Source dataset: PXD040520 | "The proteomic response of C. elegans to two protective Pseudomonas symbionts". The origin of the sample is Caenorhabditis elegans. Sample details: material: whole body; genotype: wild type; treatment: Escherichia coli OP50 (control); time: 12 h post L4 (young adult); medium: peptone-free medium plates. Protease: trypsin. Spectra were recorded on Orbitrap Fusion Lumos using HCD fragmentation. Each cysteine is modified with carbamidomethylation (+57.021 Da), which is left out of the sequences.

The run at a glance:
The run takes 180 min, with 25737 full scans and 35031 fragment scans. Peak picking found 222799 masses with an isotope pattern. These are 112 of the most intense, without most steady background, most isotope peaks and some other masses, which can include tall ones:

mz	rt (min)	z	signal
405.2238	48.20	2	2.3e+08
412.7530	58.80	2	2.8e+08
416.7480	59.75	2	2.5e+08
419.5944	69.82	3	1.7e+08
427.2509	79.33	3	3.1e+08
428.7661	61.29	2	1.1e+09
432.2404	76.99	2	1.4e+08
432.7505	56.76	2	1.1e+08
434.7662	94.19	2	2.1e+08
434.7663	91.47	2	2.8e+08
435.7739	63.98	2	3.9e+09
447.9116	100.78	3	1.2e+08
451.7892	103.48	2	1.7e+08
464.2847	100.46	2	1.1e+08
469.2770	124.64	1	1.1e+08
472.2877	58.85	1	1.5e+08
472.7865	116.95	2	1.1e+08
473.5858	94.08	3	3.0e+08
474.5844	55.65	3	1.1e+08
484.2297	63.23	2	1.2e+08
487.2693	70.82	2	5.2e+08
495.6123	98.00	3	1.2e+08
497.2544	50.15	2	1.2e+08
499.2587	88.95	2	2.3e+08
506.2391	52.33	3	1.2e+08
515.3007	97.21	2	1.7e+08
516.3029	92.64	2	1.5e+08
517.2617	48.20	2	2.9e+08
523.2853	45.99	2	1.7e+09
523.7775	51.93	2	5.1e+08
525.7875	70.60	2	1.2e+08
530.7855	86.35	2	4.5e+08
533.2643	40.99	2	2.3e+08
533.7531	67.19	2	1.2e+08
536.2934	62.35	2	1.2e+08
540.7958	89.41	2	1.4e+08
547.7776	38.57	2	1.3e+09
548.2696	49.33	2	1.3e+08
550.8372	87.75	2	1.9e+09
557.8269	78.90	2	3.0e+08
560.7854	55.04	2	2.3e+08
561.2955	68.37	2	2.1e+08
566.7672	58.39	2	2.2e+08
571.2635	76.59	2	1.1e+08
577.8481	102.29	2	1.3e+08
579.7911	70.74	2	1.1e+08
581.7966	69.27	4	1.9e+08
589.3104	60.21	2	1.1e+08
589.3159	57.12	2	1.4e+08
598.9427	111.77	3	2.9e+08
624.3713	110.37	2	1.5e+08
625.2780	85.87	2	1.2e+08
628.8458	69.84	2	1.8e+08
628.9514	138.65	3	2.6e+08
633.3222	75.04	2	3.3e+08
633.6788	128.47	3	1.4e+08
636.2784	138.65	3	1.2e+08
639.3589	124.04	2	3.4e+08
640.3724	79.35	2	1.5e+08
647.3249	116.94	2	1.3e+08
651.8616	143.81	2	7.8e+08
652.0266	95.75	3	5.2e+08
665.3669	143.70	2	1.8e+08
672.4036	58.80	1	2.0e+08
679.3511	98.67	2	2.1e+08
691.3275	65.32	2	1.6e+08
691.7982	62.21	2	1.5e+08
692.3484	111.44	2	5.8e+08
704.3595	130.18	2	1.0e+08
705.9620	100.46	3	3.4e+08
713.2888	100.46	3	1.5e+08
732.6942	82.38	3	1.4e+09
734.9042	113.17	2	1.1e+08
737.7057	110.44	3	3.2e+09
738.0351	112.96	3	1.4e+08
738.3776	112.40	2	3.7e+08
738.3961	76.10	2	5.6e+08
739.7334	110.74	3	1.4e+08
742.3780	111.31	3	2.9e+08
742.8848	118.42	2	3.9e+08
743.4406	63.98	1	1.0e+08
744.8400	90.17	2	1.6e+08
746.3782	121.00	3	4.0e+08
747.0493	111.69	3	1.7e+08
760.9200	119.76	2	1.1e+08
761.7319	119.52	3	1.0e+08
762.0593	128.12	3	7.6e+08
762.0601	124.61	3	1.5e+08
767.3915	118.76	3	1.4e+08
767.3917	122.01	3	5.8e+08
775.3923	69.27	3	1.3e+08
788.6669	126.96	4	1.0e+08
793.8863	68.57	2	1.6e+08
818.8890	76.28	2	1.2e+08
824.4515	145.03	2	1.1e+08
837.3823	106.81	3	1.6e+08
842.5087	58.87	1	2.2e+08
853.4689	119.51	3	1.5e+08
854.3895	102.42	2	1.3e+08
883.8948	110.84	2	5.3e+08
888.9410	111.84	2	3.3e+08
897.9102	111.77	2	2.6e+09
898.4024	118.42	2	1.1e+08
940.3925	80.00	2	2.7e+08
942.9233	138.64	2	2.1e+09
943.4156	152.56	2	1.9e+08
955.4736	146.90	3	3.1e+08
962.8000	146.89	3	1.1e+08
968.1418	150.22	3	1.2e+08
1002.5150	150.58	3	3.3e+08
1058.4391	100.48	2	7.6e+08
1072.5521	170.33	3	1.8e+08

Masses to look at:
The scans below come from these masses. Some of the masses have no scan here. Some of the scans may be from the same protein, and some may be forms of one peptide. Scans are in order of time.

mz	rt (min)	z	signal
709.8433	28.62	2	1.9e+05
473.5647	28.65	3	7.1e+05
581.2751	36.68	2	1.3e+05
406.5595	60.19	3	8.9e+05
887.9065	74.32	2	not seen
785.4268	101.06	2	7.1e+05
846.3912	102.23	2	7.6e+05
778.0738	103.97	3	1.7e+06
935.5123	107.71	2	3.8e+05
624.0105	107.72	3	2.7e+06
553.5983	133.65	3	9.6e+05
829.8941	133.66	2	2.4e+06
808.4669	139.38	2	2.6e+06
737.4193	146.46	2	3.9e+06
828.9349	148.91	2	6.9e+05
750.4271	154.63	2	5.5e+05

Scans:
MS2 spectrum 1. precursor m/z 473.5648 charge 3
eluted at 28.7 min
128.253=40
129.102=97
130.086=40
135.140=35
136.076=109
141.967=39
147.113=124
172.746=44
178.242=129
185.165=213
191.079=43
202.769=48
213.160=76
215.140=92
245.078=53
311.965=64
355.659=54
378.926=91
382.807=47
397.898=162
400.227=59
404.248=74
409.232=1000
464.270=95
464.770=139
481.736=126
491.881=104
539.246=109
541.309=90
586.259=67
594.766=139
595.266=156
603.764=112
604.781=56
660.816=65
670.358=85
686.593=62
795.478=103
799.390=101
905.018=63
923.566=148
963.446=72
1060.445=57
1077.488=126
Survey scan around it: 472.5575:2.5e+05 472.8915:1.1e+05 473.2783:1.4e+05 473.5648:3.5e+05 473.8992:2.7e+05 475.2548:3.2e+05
Fragment ions:
* 147.113 = y_1 +K
* 404.248 = y_3 +KE
* 541.309 = y_4 +H
* 670.358 = y_5 +E
* 799.390 = y_6 +E
* 481.736 = y_7 2+ +Y
* 1077.488 = y_8 +D
* 539.246 = y_8 2+
* 603.764 = y_9 2+ +E
* 213.160 = b_2 +VL
* 129.102 = y_1-H2O
* 130.086 = y_1-NH3
* 1060.445 = y_8-NH3
* 594.766 = y_9-H2O 2+
* 185.165 = a_2
* 136.076 = immonium Y
* 595.266 = y_9-H2O 2+ isotope
Best match: VLEDYEEHKEK (0.99)
Source protein: Major facilitator superfamily (MFS) profile domain-containing protein (mct-3, Q93896)

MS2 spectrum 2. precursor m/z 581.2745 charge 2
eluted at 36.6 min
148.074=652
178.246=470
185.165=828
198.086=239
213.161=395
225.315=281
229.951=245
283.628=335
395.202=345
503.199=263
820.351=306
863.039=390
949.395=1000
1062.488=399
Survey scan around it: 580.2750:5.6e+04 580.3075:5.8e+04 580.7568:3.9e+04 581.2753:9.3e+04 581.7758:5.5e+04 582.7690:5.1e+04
Fragment ions:
* 820.351 = y_6
* 949.395 = y_7 +E
* 1062.488 = y_8 +L
* 213.161 = b_2 +VL
* 395.202 = y_3-H2O
* 185.165 = a_2
Best match: VLEDYEEHK (0.90)
Source protein: Major facilitator superfamily (MFS) profile domain-containing protein (mct-3, Q93896)

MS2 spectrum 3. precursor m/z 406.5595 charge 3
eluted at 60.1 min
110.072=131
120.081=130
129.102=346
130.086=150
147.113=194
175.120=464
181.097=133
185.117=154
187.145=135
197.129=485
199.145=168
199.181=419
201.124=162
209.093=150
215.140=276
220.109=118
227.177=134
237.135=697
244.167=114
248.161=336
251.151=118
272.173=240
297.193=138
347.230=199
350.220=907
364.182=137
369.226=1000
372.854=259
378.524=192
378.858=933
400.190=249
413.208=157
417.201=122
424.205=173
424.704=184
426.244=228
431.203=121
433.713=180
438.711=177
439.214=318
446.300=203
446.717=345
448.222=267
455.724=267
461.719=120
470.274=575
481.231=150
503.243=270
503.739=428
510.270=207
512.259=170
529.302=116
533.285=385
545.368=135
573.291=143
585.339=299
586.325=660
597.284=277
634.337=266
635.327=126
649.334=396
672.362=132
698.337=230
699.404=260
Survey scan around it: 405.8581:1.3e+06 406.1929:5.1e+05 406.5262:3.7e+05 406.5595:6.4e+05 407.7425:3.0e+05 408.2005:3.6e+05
Fragment ions:
* 175.120 = y_1 +R
* 272.173 = y_2 +P
* 369.226 = y_3 +P
* 185.117 = y_3 2+
* 470.274 = y_4 +T
* 237.135 = b_2 +VH
* 350.220 = b_3 +I
* 649.334 = b_6 +PSD
* 413.208 = int. IPSD
* 110.072 = immonium H
Best match: VHIPSDVTPPR (0.99)
Source protein: Na(+)/H(+) exchange regulatory cofactor-like protein nrfl-1 (nrfl-1, G5EDM4)
Probable co-eluting peptide: SKDLEVVVVTK (3+), giving y_1 147.113, y_2 248.161, y_3 347.230, y_4 446.300, y_5 545.368, b_5 573.291, b_6 672.362

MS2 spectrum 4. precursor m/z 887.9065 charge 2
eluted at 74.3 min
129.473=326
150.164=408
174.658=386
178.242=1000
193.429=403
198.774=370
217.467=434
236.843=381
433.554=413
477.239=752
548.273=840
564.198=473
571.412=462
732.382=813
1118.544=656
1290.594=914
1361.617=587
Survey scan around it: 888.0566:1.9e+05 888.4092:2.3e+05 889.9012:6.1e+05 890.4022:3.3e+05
Fragment ions:
* 477.239 = y_4
* 548.273 = y_5 +A
* 732.382 = y_7 +AI
* 1118.544 = y_11
* 1290.594 = y_13 +GD
* 1361.617 = y_14 +A
Best match: ADLNAGDN[Deamidated]GDVAIANESK (0.80); alternatively something unlisted (0.20)
Source protein: Major facilitator superfamily (MFS) profile domain-containing protein (mct-3, Q93896), if the peptide is right

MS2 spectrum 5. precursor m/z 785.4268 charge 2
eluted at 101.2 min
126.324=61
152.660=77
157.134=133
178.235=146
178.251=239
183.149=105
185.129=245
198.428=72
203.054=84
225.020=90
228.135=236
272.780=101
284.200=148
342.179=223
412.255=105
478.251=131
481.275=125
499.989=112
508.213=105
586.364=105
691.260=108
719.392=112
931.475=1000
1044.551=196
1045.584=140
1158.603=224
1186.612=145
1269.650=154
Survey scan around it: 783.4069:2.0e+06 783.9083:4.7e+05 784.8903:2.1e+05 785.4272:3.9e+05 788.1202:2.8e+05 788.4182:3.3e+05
Fragment ions:
* 478.251 = y_4
* 719.392 = y_7 +GLA
* 931.475 = y_9 +PD
* 1044.551 = y_10 +L
* 1158.603 = y_11 +N
* 185.129 = b_2 +AI
* 284.200 = b_3 +V
* 412.255 = b_4 +Q
* 1269.650 = y_12-NH3
* 157.134 = a_2
* 228.135 = int. VQ
* 342.179 = int. VQN
Best match: AIVQNLPDGLAETTK (0.99)
Source protein: Mitochondrial proton/calcium exchanger protein (letm-1, Q9XVM0)

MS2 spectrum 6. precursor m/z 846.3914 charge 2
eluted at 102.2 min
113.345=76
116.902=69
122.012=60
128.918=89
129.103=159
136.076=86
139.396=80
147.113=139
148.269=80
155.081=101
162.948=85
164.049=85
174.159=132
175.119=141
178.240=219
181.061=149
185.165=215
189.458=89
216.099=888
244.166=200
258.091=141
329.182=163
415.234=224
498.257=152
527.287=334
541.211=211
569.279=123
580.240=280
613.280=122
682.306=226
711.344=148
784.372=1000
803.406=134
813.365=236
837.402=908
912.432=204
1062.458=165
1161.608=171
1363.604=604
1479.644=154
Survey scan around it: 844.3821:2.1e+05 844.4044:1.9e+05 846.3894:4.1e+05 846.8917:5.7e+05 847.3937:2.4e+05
Fragment ions:
* 147.113 = y_1 +K
* 244.166 = y_2 +P
* 527.287 = y_5 +PGE
* 784.372 = y_7 +PC
* 1062.458 = y_9 +YD
* 1363.604 = y_12 +PGF
* 682.306 = y_12 2+
* 216.099 = b_2 +SQ
* 329.182 = b_3 +L
* 129.103 = y_1-H2O
* 155.081 = int. PG
* 258.091 = int. PC
* 415.234 = int. LPGF
* 541.211 = int. PCPGE
* 580.240 = int. PGFYD
* 136.076 = immonium Y
Best match: SQLPGFYDPCPGEPK (0.99)
Source protein: J domain-containing protein (dnj-9, P91243)

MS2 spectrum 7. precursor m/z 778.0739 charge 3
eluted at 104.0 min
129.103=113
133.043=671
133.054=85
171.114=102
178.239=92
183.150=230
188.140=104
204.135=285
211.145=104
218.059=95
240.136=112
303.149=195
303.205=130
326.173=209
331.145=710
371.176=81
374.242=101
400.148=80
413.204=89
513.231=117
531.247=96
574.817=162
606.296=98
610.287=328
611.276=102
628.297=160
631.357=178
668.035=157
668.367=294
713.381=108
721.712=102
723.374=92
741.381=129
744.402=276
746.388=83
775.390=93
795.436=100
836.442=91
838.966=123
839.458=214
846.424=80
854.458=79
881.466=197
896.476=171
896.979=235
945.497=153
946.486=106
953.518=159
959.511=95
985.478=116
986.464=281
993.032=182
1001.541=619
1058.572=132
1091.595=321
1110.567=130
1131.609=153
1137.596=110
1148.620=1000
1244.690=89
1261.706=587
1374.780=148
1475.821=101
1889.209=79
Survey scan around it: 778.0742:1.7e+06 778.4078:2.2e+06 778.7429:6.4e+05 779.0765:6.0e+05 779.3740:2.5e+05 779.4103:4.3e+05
Fragment ions:
* 204.135 = y_2 +GK
* 303.205 = y_3 +V
* 374.242 = y_4 +A
* 744.402 = y_7 +NQQ
* 881.466 = y_8 +H
* 1091.595 = y_10 +PL
* 1148.620 = y_11 +G
* 574.817 = y_11 2+
* 1261.706 = y_12 +I
* 631.357 = y_12 2+
* 1374.780 = y_13 +I
* 1475.821 = y_14 +T
* 795.436 = y_15 2+ +N
* 838.966 = y_16 2+ +S
* 896.476 = y_17 2+ +D
* 1001.541 = y_19 2+ +PL
* 668.035 = y_19 3+
* 171.114 = b_2 +IG
* 331.145 = b_3 +C
* 129.103 = y_1-H2O
* 1131.609 = y_11-NH3
* 1244.690 = y_12-NH3
* 993.032 = y_19-NH3 2+
* 303.149 = a_3
* 183.150 = int. PL-CO
* 211.145 = int. PL
* 218.059 = int. GC
* 326.173 = int. PLD
* 371.176 = int. CPL
* 413.204 = int. PLDS
* 628.297 = int. PLDSNT
* 133.043 = immonium C(cam)
* 668.367 = y_19 3+ isotope
* 896.979 = y_17 2+ isotope
Best match: IGCPLDSNTIIGPLHNQQAVGK (0.99)
Source protein: Putative aldehyde dehydrogenase family 7 member A1 homolog (alh-9, P46562)

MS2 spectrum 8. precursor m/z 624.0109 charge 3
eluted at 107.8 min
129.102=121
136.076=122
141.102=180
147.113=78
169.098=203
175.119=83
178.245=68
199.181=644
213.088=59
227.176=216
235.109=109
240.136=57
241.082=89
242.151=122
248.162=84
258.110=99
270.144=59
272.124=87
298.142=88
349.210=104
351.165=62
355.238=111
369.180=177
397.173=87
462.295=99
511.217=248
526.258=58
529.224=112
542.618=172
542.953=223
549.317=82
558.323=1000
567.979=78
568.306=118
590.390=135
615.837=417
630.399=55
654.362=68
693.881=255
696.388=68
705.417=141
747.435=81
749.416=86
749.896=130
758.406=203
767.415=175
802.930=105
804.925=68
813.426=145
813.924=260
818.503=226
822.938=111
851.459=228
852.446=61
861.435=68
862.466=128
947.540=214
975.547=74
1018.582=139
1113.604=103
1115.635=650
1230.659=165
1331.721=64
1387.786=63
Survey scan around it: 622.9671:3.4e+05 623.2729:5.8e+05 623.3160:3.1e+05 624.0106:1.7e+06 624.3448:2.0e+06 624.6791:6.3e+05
Fragment ions:
* 147.113 = y_1 +K
* 248.162 = y_2 +T
* 349.210 = y_3 +T
* 462.295 = y_4 +L
* 590.390 = y_5 +K
* 705.417 = y_6 +D
* 818.503 = y_7 +L
* 947.540 = y_8 +E
* 1018.582 = y_9 +A
* 1115.635 = y_10 +P
* 558.323 = y_10 2+
* 1230.659 = y_11 +D
* 615.837 = y_11 2+
* 693.881 = y_13 2+ +GV
* 758.406 = y_14 2+ +E
* 227.176 = b_2 +LL
* 355.238 = b_3 +Q
* 852.446 = b_8
* 862.466 = b_16 2+
* 129.102 = y_1-H2O
* 549.317 = y_10-H2O 2+
* 749.896 = y_14-NH3 2+
* 813.426 = y_15-H2O 2+
* 813.924 = y_15-NH3 2+
* 802.930 = b_15-H2O 2+
* 199.181 = a_2
* 141.102 = int. PA-CO
* 169.098 = int. PA
* 213.088 = int. DP
* 242.151 = int. LQ
* 258.110 = int. QE
* 272.124 = int. GVD
* 298.142 = int. PAE
* 369.180 = int. GVDP
Best match: LLQEGVDPAELDKLTTK (0.99)
Source protein: Trifunctional enzyme subunit alpha, mitochondrial (ech-1.2, Q9GYT0)

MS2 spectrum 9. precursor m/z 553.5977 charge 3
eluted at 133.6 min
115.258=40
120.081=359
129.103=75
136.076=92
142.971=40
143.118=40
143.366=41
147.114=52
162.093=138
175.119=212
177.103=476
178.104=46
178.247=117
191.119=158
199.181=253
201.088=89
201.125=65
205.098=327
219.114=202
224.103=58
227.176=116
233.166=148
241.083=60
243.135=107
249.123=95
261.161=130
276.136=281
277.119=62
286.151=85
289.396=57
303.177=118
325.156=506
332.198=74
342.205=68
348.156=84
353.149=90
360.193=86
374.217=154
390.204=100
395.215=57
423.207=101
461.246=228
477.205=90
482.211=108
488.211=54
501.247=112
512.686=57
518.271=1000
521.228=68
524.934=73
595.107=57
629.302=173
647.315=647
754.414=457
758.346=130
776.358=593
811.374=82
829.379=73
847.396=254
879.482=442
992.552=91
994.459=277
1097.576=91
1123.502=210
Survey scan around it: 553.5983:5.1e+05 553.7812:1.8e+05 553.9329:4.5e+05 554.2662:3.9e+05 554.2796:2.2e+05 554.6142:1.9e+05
Fragment ions:
* 175.119 = y_1 +R
* 303.177 = y_2 +Q
* 374.217 = y_3 +A
* 461.246 = y_4 +S
* 518.271 = y_5 +G
* 647.315 = y_6 +E
* 776.358 = y_7 +E
* 847.396 = y_8 +A
* 994.459 = y_9 +F
* 1123.502 = y_10 +E
* 205.098 = b_2 +GF
* 276.136 = b_3 +A
* 423.207 = b_4 +F
* 286.151 = y_2-NH3
* 501.247 = y_5-NH3
* 629.302 = y_6-H2O
* 758.346 = y_7-H2O
* 829.379 = y_8-H2O
* 177.103 = a_2
* 191.119 = int. FA-CO
* 201.088 = int. AE
* 219.114 = int. FA
* 233.166 = int. FI-CO
* 243.135 = int. IE
* 249.123 = int. EF-CO
* 261.161 = int. FI
* 277.119 = int. EF
* 332.198 = int. AFI
* 348.156 = int. EFA
* 390.204 = int. FIE
* 120.081 = immonium F
* 178.104 = a_2 isotope
Best match: GFAFIEFAEEGSAQR (0.99)
Source protein: RRM domain-containing protein (rbm-3.1, O45712)

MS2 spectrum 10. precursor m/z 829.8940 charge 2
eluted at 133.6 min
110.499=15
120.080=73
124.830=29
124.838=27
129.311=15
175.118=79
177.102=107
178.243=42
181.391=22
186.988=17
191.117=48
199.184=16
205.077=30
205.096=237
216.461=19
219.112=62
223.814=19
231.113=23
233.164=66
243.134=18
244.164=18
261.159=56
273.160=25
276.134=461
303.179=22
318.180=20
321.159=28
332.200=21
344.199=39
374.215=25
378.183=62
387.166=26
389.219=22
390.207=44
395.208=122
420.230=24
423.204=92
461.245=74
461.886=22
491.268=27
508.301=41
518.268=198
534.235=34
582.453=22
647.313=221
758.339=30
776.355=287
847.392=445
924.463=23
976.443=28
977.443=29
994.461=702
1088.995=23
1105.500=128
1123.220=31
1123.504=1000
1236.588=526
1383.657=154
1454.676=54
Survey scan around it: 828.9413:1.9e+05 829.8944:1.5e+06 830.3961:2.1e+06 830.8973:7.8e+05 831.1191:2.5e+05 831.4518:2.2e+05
Same neutral mass as scan 9, in a different charge state and at about the same time. Recurring here: scan 9's y_3, y_4, y_5, y_6, y_7, y_8, y_9 and y_10.
Fragment ions:
* 175.118 = y_1 +R
* 303.179 = y_2 +Q
* 374.215 = y_3 +A
* 461.245 = y_4 +S
* 518.268 = y_5 +G
* 647.313 = y_6 +E
* 776.355 = y_7 +E
* 847.392 = y_8 +A
* 994.461 = y_9 +F
* 1123.504 = y_10 +E
* 1236.588 = y_11 +I
* 1383.657 = y_12 +F
* 205.096 = b_2 +GF
* 276.134 = b_3 +A
* 423.204 = b_4 +F
* 758.339 = y_7-H2O
* 976.443 = y_9-H2O
* 977.443 = y_9-NH3
* 1105.500 = y_10-H2O
* 177.102 = a_2
* 395.208 = a_4
* 191.117 = int. FA-CO
* 219.112 = int. FA
* 233.164 = int. FI-CO
* 243.134 = int. IE
* 261.159 = int. FI
* 332.200 = int. AFI
* 120.080 = immonium F
Best match: GFAFIEFAEEGSAQR (0.99)
Source protein: RRM domain-containing protein (rbm-3.1, O45712)

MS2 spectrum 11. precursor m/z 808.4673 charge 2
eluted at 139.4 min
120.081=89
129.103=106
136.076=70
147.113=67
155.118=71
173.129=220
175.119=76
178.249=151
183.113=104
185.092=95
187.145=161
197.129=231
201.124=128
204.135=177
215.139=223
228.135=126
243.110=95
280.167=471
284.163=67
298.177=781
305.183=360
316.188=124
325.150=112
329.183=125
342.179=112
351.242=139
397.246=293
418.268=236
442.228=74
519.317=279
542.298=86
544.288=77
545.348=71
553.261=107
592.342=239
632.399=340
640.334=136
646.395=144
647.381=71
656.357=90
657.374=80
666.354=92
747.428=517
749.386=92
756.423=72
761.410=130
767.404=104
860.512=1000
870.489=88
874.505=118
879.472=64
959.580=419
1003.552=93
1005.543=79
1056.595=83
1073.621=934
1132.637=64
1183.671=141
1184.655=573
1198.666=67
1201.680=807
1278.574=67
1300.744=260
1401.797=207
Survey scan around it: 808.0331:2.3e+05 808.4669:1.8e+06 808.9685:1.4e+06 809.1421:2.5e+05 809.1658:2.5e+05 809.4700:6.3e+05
Fragment ions:
* 147.113 = y_1 +K
* 204.135 = y_2 +G
* 305.183 = y_3 +T
* 418.268 = y_4 +L
* 519.317 = y_5 +T
* 632.399 = y_6 +L
* 747.428 = y_7 +D
* 860.512 = y_8 +L
* 959.580 = y_9 +V
* 1073.621 = y_10 +N
* 1201.680 = y_11 +Q
* 1300.744 = y_12 +V
* 1401.797 = y_13 +T
* 215.139 = b_2 +LT
* 316.188 = b_3 +T
* 756.423 = b_7
* 1198.666 = b_11
* 129.103 = y_1-H2O
* 1056.595 = y_10-NH3
* 1183.671 = y_11-H2O
* 1184.655 = y_11-NH3
* 592.342 = y_11-H2O 2+
* 197.129 = b_2-H2O
* 298.177 = b_3-H2O
* 397.246 = b_4-H2O
* 640.334 = b_6-NH3
* 187.145 = a_2
* 173.129 = int. TV-CO
* 183.113 = int. TV-H2O
* 201.124 = int. TV
* 228.135 = int. VQ
* 243.110 = int. QN
* 329.183 = int. TVQ
* 342.179 = int. VQN
* 442.228 = int. NVLD
Best match: LTTVQNVLDLTLTGK (0.99)
Source protein: Trifunctional enzyme subunit alpha, mitochondrial (ech-1.2, Q9GYT0)

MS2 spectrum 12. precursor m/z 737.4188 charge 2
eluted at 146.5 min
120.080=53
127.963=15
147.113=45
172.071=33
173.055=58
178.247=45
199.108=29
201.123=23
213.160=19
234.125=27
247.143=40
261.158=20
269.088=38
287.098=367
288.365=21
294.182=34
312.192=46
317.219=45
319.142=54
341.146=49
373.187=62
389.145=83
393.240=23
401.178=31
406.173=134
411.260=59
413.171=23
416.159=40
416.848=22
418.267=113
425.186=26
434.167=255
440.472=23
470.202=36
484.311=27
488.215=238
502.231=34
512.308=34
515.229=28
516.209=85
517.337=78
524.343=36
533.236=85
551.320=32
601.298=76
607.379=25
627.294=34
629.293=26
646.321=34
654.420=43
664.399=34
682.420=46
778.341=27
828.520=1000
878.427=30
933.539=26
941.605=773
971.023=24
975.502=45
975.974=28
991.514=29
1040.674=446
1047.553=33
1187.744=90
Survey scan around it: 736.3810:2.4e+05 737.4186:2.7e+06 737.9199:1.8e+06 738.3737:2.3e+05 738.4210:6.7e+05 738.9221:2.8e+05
Fragment ions:
* 147.113 = y_1 +K
* 317.219 = y_3 +GL
* 418.267 = y_4 +T
* 517.337 = y_5 +V
* 828.520 = y_8 +PTI
* 941.605 = y_9 +L
* 1040.674 = y_10 +V
* 1187.744 = y_11 +F
* 173.055 = b_2 +DG
* 287.098 = b_3 +N
* 434.167 = b_4 +F
* 533.236 = b_5 +V
* 646.321 = b_6 +L
* 269.088 = b_3-H2O
* 416.159 = b_4-H2O
* 515.229 = b_5-H2O
* 516.209 = b_5-NH3
* 629.293 = b_6-NH3
* 406.173 = a_4
* 172.071 = int. GN
* 199.108 = int. PT
* 201.123 = int. VT
* 213.160 = int. VL
* 247.143 = int. FV
* 294.182 = int. LPT-H2O
* 312.192 = int. LPT
* 319.142 = int. GNF
* 411.260 = int. VLPT
* 512.308 = int. PTIVT
* 120.080 = immonium F
Best match: DGNFVLPTIVTGLK (0.99)
Source protein: Putative aldehyde dehydrogenase family 7 member A1 homolog (alh-9, P46562)

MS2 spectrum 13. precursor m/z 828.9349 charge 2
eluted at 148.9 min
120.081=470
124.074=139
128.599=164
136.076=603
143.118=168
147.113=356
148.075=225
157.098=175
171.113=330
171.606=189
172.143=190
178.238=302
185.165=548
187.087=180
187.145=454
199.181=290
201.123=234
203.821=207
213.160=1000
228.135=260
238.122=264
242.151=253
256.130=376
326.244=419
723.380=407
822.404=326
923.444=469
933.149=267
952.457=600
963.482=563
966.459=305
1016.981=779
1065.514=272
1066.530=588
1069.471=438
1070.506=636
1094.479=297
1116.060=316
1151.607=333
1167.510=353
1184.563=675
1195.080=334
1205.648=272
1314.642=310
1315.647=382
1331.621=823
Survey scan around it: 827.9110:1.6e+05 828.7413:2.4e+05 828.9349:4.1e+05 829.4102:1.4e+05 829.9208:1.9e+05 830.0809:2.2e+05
Fragment ions:
* 147.113 = y_1 +K
* 822.404 = y_7
* 923.444 = y_8 +T
* 1070.506 = y_9 +F
* 1184.563 = y_10 +N
* 1331.621 = y_11 +F
* 213.160 = b_2 +VL
* 326.244 = b_3 +L
* 1167.510 = y_10-NH3
* 185.165 = a_2
* 120.081 = immonium F
Best match: VLLFNFTDNAFEVK (0.99)
Source protein: dUTP diphosphatase (dut-1, G5EET2)

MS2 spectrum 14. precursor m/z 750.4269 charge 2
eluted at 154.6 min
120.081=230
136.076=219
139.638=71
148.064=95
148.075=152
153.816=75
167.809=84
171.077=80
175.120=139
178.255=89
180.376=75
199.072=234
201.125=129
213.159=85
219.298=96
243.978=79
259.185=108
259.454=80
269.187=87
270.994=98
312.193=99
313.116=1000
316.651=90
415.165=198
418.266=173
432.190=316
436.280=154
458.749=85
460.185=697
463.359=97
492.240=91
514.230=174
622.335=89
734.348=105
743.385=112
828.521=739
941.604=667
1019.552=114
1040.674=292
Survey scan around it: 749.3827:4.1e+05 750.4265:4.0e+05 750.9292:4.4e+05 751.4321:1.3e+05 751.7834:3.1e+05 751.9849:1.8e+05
Fragment ions:
* 418.266 = y_4
* 828.521 = y_8
* 941.604 = y_9 +L
* 1040.674 = y_10 +V
* 199.072 = b_2 +[Delta:H(2)C(2)]-DG
* 313.116 = b_3 +N
* 460.185 = b_4 +F
* 171.077 = a_2
* 432.190 = a_4
* 201.125 = int. VT
* 213.159 = int. VL
* 312.193 = int. LPT
* 120.081 = immonium F
Best match: [Delta:H(2)C(2)]-DGNFVLPTIVTGLK (0.40); alternatively something unlisted (0.60)
Source protein: Putative aldehyde dehydrogenase family 7 member A1 homolog (alh-9, P46562), if the peptide is right

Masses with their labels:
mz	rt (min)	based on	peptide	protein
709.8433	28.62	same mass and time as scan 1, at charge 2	VLEDYEEHKEK	mct-3
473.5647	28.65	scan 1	VLEDYEEHKEK	mct-3
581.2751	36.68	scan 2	VLEDYEEHK	mct-3
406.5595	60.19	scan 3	VHIPSDVTPPR	nrfl-1
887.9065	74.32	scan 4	ADLNAGDN[Deamidated]GDVAIANESK (uncertain)	mct-3, if the peptide is right
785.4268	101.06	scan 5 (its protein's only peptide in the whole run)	AIVQNLPDGLAETTK	letm-1 (rests on one peptide)
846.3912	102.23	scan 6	SQLPGFYDPCPGEPK	dnj-9
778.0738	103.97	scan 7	IGCPLDSNTIIGPLHNQQAVGK	alh-9
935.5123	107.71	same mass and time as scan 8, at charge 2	LLQEGVDPAELDKLTTK	ech-1.2
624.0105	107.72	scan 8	LLQEGVDPAELDKLTTK	ech-1.2
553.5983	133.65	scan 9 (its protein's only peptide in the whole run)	GFAFIEFAEEGSAQR	rbm-3.1 (rests on one peptide)
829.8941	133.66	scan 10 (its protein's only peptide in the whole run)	GFAFIEFAEEGSAQR	rbm-3.1 (rests on one peptide)
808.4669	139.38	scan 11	LTTVQNVLDLTLTGK	ech-1.2
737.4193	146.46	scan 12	DGNFVLPTIVTGLK	alh-9
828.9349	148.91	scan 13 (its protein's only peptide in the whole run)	VLLFNFTDNAFEVK	dut-1 (rests on one peptide)
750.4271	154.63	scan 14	[Delta:H(2)C(2)]-DGNFVLPTIVTGLK (only a guess)	alh-9, if the peptide is right

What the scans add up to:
- Scans 1 and 2: 2 peptides of Major facilitator superfamily (MFS) profile domain-containing protein (mct-3, Q93896). These scans cover residues 234-244 of its 596 residues. Scan 4 may belong here too.
- Scans 7 and 12: 2 peptides of Putative aldehyde dehydrogenase family 7 member A1 homolog (alh-9, P46562). These scans cover residues 351-372 and 397-410 of its 531 residues. Scan 14 may belong here too.
- Scans 8 and 11: 2 peptides of Trifunctional enzyme subunit alpha, mitochondrial (ech-1.2, Q9GYT0). These scans cover residues 209-223 and 578-594 of its 781 residues.